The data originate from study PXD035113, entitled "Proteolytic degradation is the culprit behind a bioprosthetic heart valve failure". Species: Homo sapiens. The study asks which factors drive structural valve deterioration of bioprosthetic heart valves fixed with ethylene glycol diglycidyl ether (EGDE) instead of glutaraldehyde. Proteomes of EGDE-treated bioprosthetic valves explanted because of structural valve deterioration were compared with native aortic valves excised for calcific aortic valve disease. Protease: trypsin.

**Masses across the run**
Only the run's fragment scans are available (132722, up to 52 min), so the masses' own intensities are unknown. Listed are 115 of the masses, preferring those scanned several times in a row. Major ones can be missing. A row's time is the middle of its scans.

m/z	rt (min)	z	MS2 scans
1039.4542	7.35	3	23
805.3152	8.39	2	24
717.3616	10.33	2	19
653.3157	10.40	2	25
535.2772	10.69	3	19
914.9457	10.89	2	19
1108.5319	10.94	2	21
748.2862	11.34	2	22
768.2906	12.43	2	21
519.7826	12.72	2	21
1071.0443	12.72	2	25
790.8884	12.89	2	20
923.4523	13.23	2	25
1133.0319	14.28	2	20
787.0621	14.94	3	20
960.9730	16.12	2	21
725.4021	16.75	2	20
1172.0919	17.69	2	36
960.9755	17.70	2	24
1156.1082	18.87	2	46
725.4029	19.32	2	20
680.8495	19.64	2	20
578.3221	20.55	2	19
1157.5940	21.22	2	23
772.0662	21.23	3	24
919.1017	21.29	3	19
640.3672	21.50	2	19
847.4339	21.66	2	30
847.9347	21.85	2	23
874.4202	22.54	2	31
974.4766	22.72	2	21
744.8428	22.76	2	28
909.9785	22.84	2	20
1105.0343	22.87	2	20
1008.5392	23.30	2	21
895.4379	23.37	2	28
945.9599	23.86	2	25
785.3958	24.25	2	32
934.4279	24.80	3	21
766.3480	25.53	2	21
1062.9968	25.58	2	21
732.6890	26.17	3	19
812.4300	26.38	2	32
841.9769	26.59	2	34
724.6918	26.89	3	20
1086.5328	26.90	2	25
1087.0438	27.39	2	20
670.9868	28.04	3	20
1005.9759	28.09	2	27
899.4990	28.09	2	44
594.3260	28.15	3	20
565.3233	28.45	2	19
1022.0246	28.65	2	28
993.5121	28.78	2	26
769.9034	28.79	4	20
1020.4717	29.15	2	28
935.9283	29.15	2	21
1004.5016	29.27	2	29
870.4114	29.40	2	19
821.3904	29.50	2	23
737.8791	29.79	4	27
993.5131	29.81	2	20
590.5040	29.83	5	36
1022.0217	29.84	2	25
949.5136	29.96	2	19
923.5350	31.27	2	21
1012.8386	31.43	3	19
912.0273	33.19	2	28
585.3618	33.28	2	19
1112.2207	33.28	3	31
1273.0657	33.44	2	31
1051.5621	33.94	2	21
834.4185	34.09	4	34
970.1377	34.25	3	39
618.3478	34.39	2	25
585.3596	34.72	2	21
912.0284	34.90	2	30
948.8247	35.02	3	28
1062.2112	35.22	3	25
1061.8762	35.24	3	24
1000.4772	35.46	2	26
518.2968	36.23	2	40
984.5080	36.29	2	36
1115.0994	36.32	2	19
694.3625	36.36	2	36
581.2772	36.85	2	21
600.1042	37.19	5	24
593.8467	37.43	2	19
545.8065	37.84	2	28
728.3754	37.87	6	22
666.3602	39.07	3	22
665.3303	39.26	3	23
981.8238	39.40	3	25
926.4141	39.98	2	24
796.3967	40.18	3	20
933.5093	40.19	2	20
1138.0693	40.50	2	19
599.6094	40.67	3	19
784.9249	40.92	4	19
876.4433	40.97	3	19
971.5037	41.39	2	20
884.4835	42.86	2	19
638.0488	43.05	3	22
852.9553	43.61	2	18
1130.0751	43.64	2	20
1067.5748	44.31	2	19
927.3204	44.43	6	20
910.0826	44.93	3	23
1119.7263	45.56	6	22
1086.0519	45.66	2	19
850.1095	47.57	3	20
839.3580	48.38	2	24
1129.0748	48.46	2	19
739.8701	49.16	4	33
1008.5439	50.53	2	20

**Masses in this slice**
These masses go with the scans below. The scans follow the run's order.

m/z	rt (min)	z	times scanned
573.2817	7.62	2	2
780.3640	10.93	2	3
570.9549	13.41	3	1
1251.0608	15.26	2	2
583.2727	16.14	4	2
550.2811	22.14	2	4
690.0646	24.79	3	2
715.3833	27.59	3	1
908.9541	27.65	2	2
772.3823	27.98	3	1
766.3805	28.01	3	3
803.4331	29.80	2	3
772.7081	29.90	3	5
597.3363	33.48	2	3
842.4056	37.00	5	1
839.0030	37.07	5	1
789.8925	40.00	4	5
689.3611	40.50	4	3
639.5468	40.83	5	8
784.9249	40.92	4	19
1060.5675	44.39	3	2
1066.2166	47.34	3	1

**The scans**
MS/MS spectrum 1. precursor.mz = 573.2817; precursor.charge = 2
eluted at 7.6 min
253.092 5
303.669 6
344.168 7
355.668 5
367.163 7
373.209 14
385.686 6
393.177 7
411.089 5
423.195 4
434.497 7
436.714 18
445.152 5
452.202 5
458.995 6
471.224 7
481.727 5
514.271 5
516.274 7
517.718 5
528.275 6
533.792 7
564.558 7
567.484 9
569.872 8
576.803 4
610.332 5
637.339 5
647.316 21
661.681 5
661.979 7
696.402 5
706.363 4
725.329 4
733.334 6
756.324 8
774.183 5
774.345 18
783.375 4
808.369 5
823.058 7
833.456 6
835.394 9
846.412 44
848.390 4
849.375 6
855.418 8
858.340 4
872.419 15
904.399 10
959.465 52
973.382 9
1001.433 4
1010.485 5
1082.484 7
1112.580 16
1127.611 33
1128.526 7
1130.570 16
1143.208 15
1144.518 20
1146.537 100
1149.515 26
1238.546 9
Matches:
#1 SVSPQGNSVDR (0.90)
Fragment assignments:
m/z 959.47: y9
m/z 647.32: y6
m/z 436.71: y8²⁺
m/z 872.42: y8
m/z 471.22: y9-H2O²⁺

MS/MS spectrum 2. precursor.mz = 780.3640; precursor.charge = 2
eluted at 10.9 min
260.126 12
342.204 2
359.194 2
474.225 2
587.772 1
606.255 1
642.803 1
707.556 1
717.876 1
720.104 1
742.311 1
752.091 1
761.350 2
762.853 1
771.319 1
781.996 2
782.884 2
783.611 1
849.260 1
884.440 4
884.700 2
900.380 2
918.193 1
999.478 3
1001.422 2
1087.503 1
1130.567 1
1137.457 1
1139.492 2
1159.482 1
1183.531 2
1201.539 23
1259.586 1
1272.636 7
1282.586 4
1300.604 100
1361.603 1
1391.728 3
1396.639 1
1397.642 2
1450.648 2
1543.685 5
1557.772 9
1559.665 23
Matches:
#1 VTTVASHTSDSDVPSG (0.99)
Fragment assignments:
m/z 1300.60: b13
m/z 1201.54: b12
m/z 260.13: y3
m/z 1282.59: b13-H2O
m/z 884.44: b9
m/z 999.48: b10
m/z 1183.53: b12-H2O
m/z 359.19: y4
m/z 1397.64: b14
m/z 1001.42: y10
m/z 474.23: y5
m/z 1159.48: y12

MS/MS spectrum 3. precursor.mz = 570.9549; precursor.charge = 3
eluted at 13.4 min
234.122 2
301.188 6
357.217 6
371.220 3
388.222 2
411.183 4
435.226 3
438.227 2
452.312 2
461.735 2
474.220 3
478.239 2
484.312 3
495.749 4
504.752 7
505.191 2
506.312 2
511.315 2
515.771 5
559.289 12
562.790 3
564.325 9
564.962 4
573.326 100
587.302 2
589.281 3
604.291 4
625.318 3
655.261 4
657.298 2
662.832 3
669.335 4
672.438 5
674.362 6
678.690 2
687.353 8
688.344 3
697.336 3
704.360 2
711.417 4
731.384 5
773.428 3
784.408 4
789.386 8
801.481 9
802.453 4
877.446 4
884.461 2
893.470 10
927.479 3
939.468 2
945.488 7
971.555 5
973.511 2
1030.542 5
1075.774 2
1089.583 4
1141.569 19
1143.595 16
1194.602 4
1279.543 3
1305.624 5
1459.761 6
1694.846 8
Matches:
#1 LTGYVLEAC[Carbamidomethyl]K[Carbamyl]AGTER (0.25)
Fragment assignments:
m/z 687.35: y6-NH3
m/z 435.23: b4
m/z 589.28: y10²⁺
m/z 625.32: b11²⁺
m/z 704.36: y6

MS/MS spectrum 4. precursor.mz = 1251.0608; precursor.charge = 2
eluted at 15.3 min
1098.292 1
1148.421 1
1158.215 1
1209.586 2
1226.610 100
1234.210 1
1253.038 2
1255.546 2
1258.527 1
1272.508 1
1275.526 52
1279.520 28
Matches: unassigned

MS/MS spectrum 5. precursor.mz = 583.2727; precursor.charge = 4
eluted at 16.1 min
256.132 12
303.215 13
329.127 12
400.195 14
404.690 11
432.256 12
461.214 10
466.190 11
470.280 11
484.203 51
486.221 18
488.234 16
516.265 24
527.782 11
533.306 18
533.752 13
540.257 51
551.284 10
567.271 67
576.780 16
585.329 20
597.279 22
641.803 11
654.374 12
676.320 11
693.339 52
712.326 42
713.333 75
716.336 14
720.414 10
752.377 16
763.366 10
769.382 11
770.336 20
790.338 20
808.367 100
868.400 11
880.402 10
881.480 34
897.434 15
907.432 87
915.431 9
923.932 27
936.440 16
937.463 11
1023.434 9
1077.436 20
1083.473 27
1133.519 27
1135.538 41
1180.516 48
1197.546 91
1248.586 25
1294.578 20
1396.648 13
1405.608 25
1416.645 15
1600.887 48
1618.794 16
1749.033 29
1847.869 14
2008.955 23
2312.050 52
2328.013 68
Matches:
#1 HSVC[Carbamidomethyl]IN[Deamidated]GKWNPEVDC[Carbamidomethyl]TEKR (0.95)
Fragment assignments:
m/z 808.37: y6
m/z 1197.55: b10
m/z 907.43: y7
m/z 567.27: y9²⁺
m/z 693.34: y5
m/z 484.20: b4
m/z 540.26: y13³⁺
m/z 1180.52: b10-NH3
m/z 712.33: b12²⁺
m/z 923.93: y15²⁺
m/z 1133.52: y9
m/z 1405.61: b12-H2O
m/z 597.28: b5
m/z 790.34: y6-H2O
m/z 1294.58: b11
m/z 533.31: y4
m/z 1618.79: y13
m/z 897.43: b8
m/z 1416.65: y11-NH3
m/z 303.22: y2
m/z 533.75: b9-NH3²⁺
m/z 432.26: y3
m/z 404.69: y6²⁺
m/z 466.19: b4-H2O
m/z 676.32: y5-NH3
m/z 880.40: b8-NH3
m/z 915.43: y15-NH3²⁺

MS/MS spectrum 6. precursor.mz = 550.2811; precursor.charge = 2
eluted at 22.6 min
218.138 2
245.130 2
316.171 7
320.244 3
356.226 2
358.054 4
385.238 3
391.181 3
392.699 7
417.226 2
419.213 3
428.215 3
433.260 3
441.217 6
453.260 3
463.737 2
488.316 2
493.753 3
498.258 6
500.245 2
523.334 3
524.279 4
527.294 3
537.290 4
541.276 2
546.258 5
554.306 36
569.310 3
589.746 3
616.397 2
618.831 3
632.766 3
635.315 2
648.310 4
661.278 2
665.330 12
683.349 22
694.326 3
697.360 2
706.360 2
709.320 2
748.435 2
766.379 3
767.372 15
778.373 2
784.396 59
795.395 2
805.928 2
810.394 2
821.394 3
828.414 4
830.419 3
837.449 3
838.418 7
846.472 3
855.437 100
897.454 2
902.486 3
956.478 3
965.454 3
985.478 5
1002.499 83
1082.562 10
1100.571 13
Matches:
#1 PFATELHER (0.99)
Fragment assignments:
m/z 855.44: y7
m/z 1002.50: y8
m/z 784.40: y6
m/z 554.31: y4
m/z 683.35: y5
m/z 767.37: y6-NH3
m/z 665.33: y5-H2O
m/z 838.42: y7-NH3
m/z 392.70: y6²⁺
m/z 316.17: b3
m/z 441.22: y3
m/z 985.48: y8-NH3
m/z 546.26: b5
m/z 428.22: y7²⁺
m/z 419.21: y7-H2O²⁺
m/z 766.38: y6-H2O
m/z 245.13: b2
m/z 778.37: b7-H2O
m/z 541.28: parent-H2O²⁺

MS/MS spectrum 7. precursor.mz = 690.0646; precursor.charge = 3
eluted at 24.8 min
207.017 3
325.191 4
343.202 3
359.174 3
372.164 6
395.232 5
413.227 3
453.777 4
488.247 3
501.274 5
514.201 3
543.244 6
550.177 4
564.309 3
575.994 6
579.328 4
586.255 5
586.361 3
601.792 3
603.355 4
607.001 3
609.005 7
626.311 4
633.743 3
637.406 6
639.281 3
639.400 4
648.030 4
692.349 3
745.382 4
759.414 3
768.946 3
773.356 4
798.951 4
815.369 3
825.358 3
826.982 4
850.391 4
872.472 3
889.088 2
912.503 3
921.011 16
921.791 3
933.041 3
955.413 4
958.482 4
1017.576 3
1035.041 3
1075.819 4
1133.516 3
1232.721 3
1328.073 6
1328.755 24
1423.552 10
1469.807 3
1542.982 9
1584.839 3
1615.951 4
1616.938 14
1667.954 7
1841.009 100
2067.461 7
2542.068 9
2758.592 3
Matches: not identified

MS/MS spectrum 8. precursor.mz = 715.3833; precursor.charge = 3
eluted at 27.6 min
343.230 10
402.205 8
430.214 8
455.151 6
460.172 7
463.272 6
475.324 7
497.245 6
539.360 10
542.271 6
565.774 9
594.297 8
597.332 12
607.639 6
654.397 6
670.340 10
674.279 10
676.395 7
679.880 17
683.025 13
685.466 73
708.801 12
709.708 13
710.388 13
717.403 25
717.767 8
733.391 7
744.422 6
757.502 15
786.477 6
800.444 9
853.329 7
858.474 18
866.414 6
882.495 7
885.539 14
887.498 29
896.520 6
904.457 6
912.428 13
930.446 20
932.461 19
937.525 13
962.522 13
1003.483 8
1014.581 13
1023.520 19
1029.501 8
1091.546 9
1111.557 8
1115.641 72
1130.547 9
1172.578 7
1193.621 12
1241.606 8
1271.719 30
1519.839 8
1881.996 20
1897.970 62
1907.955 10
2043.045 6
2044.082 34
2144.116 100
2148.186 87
Matches:
#1 VFS[Dehydrated]NGADLSGVTEEAPLKLSK (0.45)
#2 VFSNGAD[Dehydrated]LSGVTEEAPLKLSK (0.30)
#3 VFSNGADLS[Dehydrated]GVTEEAPLKLSK (0.05)
Fragment assignments (best match):
m/z 2144.12: parent
m/z 685.47: y6
m/z 1115.64: y10
m/z 1897.97: y19
m/z 1271.72: y12
m/z 679.88: y13²⁺
m/z 885.54: y8
m/z 1014.58: y9
m/z 912.43: b10-H2O
m/z 709.71: parent-NH3³⁺
m/z 343.23: y6²⁺
m/z 1130.55: b12
m/z 1029.50: b11
m/z 430.21: b4
m/z 475.32: y4

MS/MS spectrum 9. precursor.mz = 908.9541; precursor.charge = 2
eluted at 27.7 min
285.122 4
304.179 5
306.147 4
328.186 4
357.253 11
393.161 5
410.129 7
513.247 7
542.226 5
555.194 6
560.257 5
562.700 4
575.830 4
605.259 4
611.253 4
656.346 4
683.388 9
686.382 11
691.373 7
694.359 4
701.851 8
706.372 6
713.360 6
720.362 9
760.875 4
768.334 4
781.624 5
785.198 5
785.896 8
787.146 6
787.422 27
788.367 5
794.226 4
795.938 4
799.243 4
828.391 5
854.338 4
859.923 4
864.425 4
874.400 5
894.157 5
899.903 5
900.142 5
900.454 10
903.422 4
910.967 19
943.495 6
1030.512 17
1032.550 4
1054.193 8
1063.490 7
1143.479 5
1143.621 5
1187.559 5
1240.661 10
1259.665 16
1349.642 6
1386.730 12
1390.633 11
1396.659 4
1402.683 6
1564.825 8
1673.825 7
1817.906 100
Matches:
#1 VFSN[Ammonia-loss]GADLSGVTEEAPLK (0.40)
Fragment assignments:
m/z 787.42: y7
m/z 1030.51: b11
m/z 1386.73: y14
m/z 686.38: y6
m/z 357.25: y3
m/z 900.45: parent-NH3²⁺
m/z 1240.66: y12-H2O
m/z 785.90: y16²⁺
m/z 943.50: y9
m/z 874.40: b9
m/z 542.23: b6-NH3
m/z 1143.62: y11
m/z 656.35: y13-H2O²⁺

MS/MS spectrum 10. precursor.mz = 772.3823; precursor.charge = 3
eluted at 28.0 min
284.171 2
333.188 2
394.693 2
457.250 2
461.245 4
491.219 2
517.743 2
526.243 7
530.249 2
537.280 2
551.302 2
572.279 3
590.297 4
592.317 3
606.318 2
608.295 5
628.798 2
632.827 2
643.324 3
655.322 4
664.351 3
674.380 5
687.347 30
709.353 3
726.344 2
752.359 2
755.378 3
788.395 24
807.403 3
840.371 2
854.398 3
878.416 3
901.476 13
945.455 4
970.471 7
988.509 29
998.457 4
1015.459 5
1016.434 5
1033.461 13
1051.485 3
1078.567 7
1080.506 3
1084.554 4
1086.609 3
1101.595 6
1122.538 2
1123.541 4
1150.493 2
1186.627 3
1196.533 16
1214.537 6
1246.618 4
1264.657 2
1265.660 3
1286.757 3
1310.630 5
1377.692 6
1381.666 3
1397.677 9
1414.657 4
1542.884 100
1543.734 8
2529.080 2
Matches:
#1 QSNNKYAASSYLSLTPEQWK (0.99)
Fragment assignments:
m/z 687.35: y5
m/z 988.51: y8
m/z 788.40: y6
m/z 1196.53: b11-H2O
m/z 901.48: y7
m/z 1033.46: b10-H2O
m/z 526.24: b10²⁺
m/z 1101.60: y9
m/z 1214.54: b11
m/z 1414.66: b13
m/z 655.32: b12-H2O²⁺
m/z 461.25: y3
m/z 1084.55: y9-NH3
m/z 590.30: y4
m/z 1051.49: b10
m/z 572.28: b5
m/z 1265.66: y10 13C
m/z 755.38: y13²⁺
m/z 551.30: y9²⁺
m/z 632.83: y10²⁺
m/z 1264.66: y10
m/z 394.69: y6²⁺
m/z 333.19: y2

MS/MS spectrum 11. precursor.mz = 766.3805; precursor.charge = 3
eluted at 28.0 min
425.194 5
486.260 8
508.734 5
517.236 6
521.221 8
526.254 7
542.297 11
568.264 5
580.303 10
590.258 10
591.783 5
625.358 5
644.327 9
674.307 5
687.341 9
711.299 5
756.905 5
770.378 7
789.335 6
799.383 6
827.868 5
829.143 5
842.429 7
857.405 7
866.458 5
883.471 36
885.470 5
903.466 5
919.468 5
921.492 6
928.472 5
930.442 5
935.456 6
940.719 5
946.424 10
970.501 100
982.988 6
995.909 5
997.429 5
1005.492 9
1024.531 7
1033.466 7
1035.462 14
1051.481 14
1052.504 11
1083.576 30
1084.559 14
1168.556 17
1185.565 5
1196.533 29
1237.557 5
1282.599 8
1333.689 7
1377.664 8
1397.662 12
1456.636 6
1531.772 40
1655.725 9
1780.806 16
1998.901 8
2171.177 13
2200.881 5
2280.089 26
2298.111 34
Matches:
#1 QSNNKYAASSYLSLT[Dehydrated]PEQWK (0.35)
Fragment assignments:
m/z 970.50: y8
m/z 883.47: y7
m/z 1083.58: y9
m/z 1196.53: b11-H2O
m/z 1051.48: b10
m/z 542.30: y9²⁺
m/z 946.42: b9-H2O
m/z 687.34: y5
m/z 1033.47: b10-H2O
m/z 526.25: b10²⁺
m/z 770.38: y6
m/z 1333.69: y11
m/z 517.24: b10-H2O²⁺
m/z 982.99: b18²⁺
m/z 866.46: y7-NH3

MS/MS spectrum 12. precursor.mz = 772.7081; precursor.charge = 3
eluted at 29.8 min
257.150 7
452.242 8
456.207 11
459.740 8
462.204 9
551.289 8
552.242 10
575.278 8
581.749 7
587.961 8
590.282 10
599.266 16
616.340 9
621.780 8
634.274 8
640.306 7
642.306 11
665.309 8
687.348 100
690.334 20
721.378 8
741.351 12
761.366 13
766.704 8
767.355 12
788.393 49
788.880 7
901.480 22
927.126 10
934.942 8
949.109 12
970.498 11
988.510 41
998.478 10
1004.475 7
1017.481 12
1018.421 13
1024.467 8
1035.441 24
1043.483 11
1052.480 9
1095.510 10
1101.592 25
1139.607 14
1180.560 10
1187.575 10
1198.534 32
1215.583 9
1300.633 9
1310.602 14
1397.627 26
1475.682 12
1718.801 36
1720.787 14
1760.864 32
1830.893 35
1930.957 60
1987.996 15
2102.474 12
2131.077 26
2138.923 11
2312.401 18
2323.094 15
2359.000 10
Matches:
#1 QSNN[Deamidated]KYAASSYLSLTPEQWK (0.45)
#2 QSN[Deamidated]NKYAASSYLSLTPEQWK (0.40)
Fragment assignments (best match):
m/z 687.35: y5
m/z 788.39: y6
m/z 988.51: y8
m/z 1397.63: b13-H2O
m/z 1101.59: y9
m/z 1035.44: b10-NH3
m/z 901.48: y7
m/z 599.27: b11-H2O²⁺
m/z 1310.60: b12-H2O
m/z 970.50: y8-H2O
m/z 456.21: internal TPEQ
m/z 1052.48: b10
m/z 1024.47: a10
m/z 766.70: parent-H2O³⁺

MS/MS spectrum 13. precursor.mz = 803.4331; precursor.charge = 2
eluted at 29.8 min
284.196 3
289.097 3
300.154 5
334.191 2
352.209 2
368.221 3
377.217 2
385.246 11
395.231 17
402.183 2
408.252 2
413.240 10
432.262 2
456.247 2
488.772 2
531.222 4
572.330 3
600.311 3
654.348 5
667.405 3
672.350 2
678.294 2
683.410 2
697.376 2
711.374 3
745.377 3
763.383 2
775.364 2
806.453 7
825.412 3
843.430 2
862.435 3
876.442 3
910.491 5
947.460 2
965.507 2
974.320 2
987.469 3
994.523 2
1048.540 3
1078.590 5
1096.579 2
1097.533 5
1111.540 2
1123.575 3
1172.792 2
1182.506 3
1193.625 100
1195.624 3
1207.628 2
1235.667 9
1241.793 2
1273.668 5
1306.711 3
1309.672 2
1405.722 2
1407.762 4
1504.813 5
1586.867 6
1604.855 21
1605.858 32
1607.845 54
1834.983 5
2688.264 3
Matches:
#1 TPTLPGETLTYVWK (0.99)
Fragment assignments:
m/z 1193.63: y10
m/z 1605.86: parent
m/z 395.23: b4-H2O
m/z 385.25: a4
m/z 413.24: b4
m/z 1504.81: y13
m/z 1273.67: b12
m/z 300.15: b3
m/z 910.49: b9
m/z 1407.76: y12
m/z 1306.71: y11
m/z 432.26: y3
m/z 1096.58: y9

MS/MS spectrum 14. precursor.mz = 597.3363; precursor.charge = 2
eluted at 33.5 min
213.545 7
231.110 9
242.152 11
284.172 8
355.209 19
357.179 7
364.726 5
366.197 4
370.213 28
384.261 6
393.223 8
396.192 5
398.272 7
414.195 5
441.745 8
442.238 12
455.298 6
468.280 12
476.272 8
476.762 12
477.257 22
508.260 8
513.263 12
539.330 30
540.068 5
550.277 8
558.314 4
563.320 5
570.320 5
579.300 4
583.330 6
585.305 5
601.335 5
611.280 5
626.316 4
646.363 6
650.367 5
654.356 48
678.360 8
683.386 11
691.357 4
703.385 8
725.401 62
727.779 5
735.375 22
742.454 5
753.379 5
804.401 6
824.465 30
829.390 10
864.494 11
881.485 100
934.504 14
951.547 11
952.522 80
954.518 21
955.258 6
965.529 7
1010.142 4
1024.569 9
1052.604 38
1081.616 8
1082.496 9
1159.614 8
Matches: no confident match

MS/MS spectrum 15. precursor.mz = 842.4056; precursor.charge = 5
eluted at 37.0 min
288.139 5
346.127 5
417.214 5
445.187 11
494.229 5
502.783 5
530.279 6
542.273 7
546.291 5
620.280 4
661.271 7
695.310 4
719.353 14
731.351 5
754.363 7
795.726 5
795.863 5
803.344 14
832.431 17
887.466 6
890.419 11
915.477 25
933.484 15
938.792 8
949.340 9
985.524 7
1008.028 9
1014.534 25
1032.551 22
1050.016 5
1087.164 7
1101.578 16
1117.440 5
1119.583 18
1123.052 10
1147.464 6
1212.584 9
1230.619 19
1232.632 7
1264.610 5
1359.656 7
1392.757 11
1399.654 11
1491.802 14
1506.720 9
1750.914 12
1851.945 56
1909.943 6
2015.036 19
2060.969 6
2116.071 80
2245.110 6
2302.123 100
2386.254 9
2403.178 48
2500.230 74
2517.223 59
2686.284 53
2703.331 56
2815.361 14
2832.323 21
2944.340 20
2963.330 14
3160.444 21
Matches:
#1 YFAHSILTVSEEEWNTGQTYTC[Carbamidomethyl]VVAHEALPNRVTER (0.90)
Fragment assignments:
m/z 2116.07: y18
m/z 1851.95: y16
m/z 1014.53: b9-H2O
m/z 915.48: b8-H2O
m/z 1032.55: b9
m/z 2015.04: y17
m/z 1230.62: y32³⁺
m/z 1119.58: b10
m/z 832.43: b7
m/z 1101.58: b10-H2O
m/z 933.48: b8
m/z 719.35: b6
m/z 1491.80: y13
m/z 1750.91: y15
m/z 1392.76: y12
m/z 1399.65: b24-H2O²⁺
m/z 1506.72: b13
m/z 1008.03: y17²⁺
m/z 1359.66: b12-H2O
m/z 346.13: internal SEE
m/z 1050.02: y18-NH3²⁺
m/z 494.23: internal QTYT

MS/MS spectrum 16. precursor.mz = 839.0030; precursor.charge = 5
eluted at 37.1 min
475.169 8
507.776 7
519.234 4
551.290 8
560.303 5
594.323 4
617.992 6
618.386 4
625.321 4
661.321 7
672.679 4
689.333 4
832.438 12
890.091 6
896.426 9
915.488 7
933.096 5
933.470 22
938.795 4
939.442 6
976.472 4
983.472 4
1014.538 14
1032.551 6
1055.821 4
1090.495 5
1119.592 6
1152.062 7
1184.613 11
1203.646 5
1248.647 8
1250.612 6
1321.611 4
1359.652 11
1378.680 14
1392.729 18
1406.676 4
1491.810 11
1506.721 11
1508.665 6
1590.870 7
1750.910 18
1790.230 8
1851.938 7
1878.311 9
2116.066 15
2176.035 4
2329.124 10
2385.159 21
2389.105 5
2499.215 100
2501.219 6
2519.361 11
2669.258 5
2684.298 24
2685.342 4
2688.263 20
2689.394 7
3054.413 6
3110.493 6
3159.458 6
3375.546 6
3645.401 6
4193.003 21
Matches:
#1 YFAHSILTVSEEEWN[Ammonia-loss]TGQTYTC[Carbamidomethyl]VVAHEALPNRVTER (0.20)
#2 YFAHSILTVSEEEWNTGQ[Ammonia-loss]TYTC[Carbamidomethyl]VVAHEALPNRVTER (0.20)
Fragment assignments (best match):
m/z 2499.22: y22
m/z 933.47: b8
m/z 2385.16: y21-NH3
m/z 1750.91: y15
m/z 1392.73: y12
m/z 2116.07: y18
m/z 1014.54: b9-H2O
m/z 832.44: b7
m/z 1491.81: y13
m/z 1359.65: b12-H2O
m/z 1506.72: b13
m/z 1248.65: b11
m/z 475.17: internal SEEE
m/z 551.29: b10-H2O²⁺
m/z 507.78: b9-H2O²⁺
m/z 1851.94: y16
m/z 915.49: b8-H2O
m/z 1590.87: y14
m/z 3159.46: y27
m/z 3054.41: y26-H2O
m/z 617.99: y16³⁺
m/z 1032.55: b9
m/z 1119.59: b10
m/z 560.30: b10²⁺
m/z 519.23: b4
m/z 689.33: b12²⁺
m/z 938.80: y24³⁺

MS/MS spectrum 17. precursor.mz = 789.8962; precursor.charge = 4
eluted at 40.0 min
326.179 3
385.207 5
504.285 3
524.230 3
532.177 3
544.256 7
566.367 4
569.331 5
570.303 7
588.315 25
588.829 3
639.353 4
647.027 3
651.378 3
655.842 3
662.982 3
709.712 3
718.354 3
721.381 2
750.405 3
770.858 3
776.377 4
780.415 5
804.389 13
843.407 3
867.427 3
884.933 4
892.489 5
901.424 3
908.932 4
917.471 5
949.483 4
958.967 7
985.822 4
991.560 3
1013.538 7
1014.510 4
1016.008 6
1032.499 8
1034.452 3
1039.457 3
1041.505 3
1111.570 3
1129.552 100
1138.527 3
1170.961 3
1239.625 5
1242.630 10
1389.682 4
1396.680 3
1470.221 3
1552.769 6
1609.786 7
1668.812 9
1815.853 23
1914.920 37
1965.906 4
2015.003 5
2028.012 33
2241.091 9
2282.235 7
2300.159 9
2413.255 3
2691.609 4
Matches:
#1 KKEVYMPSSIFQDDFVIPDISEPGTWK (0.90)
Fragment assignments:
m/z 1129.55: y10
m/z 1914.92: b16
m/z 2028.01: b17
m/z 588.32: y5
m/z 1815.85: b15
m/z 804.39: y7
m/z 1242.63: y11
m/z 1668.81: b14
m/z 1032.50: y9
m/z 570.30: y5-H2O
m/z 917.47: y8
m/z 385.21: internal PSSI
m/z 1014.51: b17²⁺
m/z 655.84: b11²⁺

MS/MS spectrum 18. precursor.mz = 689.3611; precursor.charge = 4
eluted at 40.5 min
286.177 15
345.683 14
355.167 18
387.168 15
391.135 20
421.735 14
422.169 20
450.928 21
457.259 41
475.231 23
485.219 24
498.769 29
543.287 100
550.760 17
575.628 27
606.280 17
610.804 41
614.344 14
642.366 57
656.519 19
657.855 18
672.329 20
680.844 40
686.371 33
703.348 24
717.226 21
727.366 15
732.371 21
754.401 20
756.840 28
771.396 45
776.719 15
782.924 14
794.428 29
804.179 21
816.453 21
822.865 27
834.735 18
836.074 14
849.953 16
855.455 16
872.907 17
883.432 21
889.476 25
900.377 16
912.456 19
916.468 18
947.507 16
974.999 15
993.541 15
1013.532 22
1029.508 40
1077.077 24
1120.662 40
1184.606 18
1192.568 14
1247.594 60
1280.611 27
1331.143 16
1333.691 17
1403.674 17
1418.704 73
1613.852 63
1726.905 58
Matches:
#1 ERGPEEEHLGILGPVIWAEVGDT[Dehydrated]IR (0.25)
#2 ERGPEEEHLGILGPVIWAEVGD[Dehydrated]TIR (0.15)
Fragment assignments (best match):
m/z 543.29: y5
m/z 1247.59: b11
m/z 1726.91: b16
m/z 771.40: y7
m/z 680.84: b12²⁺
m/z 686.37: y19³⁺
m/z 672.33: b12-NH3²⁺
m/z 387.17: internal WAE

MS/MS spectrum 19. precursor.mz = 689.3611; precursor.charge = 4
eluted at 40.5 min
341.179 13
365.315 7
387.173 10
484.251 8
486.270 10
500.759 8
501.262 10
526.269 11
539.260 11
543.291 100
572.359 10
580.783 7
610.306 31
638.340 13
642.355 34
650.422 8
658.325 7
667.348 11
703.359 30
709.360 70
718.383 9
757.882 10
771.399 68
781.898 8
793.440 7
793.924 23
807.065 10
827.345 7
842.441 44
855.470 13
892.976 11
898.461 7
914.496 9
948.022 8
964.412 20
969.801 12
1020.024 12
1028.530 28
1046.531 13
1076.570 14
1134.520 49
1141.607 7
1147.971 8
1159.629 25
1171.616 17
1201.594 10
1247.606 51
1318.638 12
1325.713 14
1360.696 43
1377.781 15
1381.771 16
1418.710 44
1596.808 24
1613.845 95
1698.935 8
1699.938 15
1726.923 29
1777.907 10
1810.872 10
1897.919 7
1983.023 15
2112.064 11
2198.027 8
Matches:
#1 ERGPEEEHLGILGPVIWAEVGDT[Dehydrated]IR (0.50)
#2 ERGPEEEHLGILGPVIWAEVGD[Dehydrated]TIR (0.35)
Fragment assignments (best match):
m/z 543.29: y5
m/z 1613.85: b15
m/z 709.36: b13²⁺
m/z 771.40: y7
m/z 1247.61: b11
m/z 1134.52: b10
m/z 842.44: y8
m/z 1360.70: b12
m/z 642.36: y6
m/z 1726.92: b16
m/z 1028.53: y9
m/z 1596.81: b15-NH3
m/z 964.41: b8
m/z 1699.94: a16 13C
m/z 638.34: b17³⁺
m/z 539.26: b9²⁺
m/z 526.27: y5-NH3
m/z 486.27: y4
m/z 757.88: b14²⁺
m/z 1698.94: a16
m/z 1141.61: y10
m/z 827.35: b7

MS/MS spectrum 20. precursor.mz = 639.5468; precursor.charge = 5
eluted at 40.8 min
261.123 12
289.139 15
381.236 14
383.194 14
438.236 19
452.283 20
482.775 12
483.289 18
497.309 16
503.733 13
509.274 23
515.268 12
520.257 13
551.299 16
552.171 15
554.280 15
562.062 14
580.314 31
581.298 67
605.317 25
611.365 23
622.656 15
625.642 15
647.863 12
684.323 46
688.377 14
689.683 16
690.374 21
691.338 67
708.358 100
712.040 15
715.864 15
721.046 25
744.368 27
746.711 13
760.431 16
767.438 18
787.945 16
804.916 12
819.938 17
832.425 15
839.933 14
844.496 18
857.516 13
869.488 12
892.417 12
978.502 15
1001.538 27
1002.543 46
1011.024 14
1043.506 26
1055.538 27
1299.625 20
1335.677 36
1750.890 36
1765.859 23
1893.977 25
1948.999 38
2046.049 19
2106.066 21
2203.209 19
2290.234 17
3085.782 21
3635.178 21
Matches:
#1 LLGNVLVC[Carbamidomethyl]VLAH[Carbamidomethyl]HFGKEFTPPVQAAYQK (0.10)
#2 LLGNVLVC[Carbamidomethyl]VLAHH[Carbamidomethyl]FGKEFTPPVQAAYQK (0.10)
#3 LLGNVLVC[Carbamidomethyl]VLAHHFGK[Carbamidomethyl]EFTPPVQAAYQK (0.10)
#4 LLGNVLVC[Carbamidomethyl]VLAHHFGKE[Carbamidomethyl]FTPPVQAAYQK (0.05)
Fragment assignments (best match):
m/z 708.36: y6
m/z 691.34: y6-NH3
m/z 580.31: y5
m/z 1001.54: y9
m/z 509.27: y4
m/z 438.24: y3
m/z 2290.23: b20
m/z 497.31: b5
m/z 869.49: b8

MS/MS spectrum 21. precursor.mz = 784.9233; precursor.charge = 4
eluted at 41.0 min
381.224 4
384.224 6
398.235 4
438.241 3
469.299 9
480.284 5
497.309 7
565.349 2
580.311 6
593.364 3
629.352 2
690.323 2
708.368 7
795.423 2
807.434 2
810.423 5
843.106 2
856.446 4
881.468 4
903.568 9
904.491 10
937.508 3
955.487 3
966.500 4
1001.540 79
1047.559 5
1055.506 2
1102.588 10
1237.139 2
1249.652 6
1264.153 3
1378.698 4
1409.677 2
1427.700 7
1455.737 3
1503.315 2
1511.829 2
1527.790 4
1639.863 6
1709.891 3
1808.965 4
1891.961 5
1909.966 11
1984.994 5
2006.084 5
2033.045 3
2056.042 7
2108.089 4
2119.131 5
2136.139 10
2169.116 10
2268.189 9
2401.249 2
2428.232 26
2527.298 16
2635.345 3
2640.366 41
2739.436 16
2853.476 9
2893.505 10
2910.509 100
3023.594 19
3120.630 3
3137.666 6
Matches:
#1 LLGNVLVC[Carbamidomethyl]VLAHHFGKEFTPPVQAAYQK (0.99)
Fragment assignments:
m/z 2910.51: y26
m/z 1001.54: y9
m/z 2640.37: y23
m/z 2428.23: y21
m/z 3023.59: y27
m/z 2527.30: y22
m/z 2739.44: y24
m/z 2893.51: y26-NH3
m/z 904.49: y8
m/z 1102.59: y10
m/z 2136.14: b19
m/z 2169.12: y19
m/z 2268.19: y20
m/z 2853.48: y25
m/z 708.37: y6
m/z 2056.04: y18
m/z 497.31: b5
m/z 580.31: y5
m/z 384.22: internal LGNV
m/z 1249.65: y11
m/z 1984.99: y17
m/z 2119.13: b19-NH3
m/z 480.28: b5-NH3
m/z 398.24: b4
m/z 1378.70: y12
m/z 1455.74: y26²⁺
m/z 438.24: y3
m/z 593.36: b6-NH3
m/z 1264.15: y22²⁺
m/z 807.43: y7
m/z 843.11: y22³⁺
m/z 1503.32: y27-H2O²⁺

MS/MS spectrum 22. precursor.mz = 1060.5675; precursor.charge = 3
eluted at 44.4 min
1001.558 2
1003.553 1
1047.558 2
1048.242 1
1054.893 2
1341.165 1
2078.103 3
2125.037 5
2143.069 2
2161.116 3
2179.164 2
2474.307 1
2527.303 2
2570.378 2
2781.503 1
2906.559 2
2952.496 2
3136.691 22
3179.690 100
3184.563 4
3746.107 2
Matches: no peptide assigned

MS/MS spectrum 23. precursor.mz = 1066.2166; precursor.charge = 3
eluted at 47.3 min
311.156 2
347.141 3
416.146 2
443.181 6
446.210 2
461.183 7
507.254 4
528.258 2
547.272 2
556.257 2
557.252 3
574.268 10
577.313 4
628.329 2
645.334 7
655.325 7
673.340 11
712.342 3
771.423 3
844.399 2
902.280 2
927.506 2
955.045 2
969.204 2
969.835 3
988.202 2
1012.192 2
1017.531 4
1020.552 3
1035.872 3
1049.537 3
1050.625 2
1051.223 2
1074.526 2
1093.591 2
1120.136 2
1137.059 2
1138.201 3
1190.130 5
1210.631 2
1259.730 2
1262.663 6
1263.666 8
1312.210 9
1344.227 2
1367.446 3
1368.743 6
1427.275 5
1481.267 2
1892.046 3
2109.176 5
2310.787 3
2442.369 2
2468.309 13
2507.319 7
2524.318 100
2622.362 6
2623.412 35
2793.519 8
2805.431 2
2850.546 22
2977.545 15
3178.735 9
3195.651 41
Matches:
#1 SMQGGLVGNDETVALTAFVTIALHHGLAVFQ (0.90)
Fragment assignments:
m/z 2524.32: y24
m/z 2623.41: y25
m/z 2850.55: y28
m/z 673.34: b7
m/z 574.27: b6
m/z 1312.21: y25²⁺
m/z 2793.52: y27
m/z 655.33: b7-H2O
m/z 461.18: b5
m/z 2507.32: y24-NH3
m/z 1368.74: y26²⁺
m/z 1262.66: y24²⁺
m/z 443.18: b5-H2O
m/z 2109.18: y20
m/z 712.34: b8-H2O
m/z 1892.05: y18-NH3
m/z 771.42: y7
m/z 557.25: b6-NH3
m/z 347.14: b3
m/z 1481.27: y29-NH3²⁺
m/z 844.40: b9
m/z 955.05: y18²⁺
m/z 556.26: b6-H2O
m/z 416.15: internal GNDE

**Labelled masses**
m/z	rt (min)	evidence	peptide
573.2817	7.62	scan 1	SVSPQGNSVDR
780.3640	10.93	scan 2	VTTVASHTSDSDVPSG
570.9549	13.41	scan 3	LTGYVLEAC[Carbamidomethyl]K[Carbamyl]AGTER (only a guess)
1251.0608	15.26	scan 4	unknown
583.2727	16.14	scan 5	HSVC[Carbamidomethyl]IN[Deamidated]GKWNPEVDC[Carbamidomethyl]TEKR
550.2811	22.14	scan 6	PFATELHER
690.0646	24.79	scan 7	unknown
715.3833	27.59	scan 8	VFS[Dehydrated]NGADLSGVTEEAPLKLSK (only a guess)
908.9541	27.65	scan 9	VFSN[Ammonia-loss]GADLSGVTEEAPLK (only a guess)
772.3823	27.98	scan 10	QSNNKYAASSYLSLTPEQWK
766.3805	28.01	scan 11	QSNNKYAASSYLSLT[Dehydrated]PEQWK (only a guess)
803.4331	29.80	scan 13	TPTLPGETLTYVWK
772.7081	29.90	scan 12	QSNN[Deamidated]KYAASSYLSLTPEQWK (site uncertain)
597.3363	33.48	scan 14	unknown
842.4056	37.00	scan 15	YFAHSILTVSEEEWNTGQTYTC[Carbamidomethyl]VVAHEALPNRVTER
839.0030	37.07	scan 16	YFAHSILTVSEEEWN[Ammonia-loss]TGQTYTC[Carbamidomethyl]VVAHEALPNRVTER (only a guess)
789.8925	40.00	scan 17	KKEVYMPSSIFQDDFVIPDISEPGTWK
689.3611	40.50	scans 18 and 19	ERGPEEEHLGILGPVIWAEVGDT[Dehydrated]IR (site uncertain)
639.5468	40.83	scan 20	LLGNVLVC[Carbamidomethyl]VLAH[Carbamidomethyl]HFGKEFTPPVQAAYQK (only a guess)
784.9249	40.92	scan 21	LLGNVLVC[Carbamidomethyl]VLAHHFGKEFTPPVQAAYQK
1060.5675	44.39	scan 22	unknown
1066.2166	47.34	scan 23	SMQGGLVGNDETVALTAFVTIALHHGLAVFQ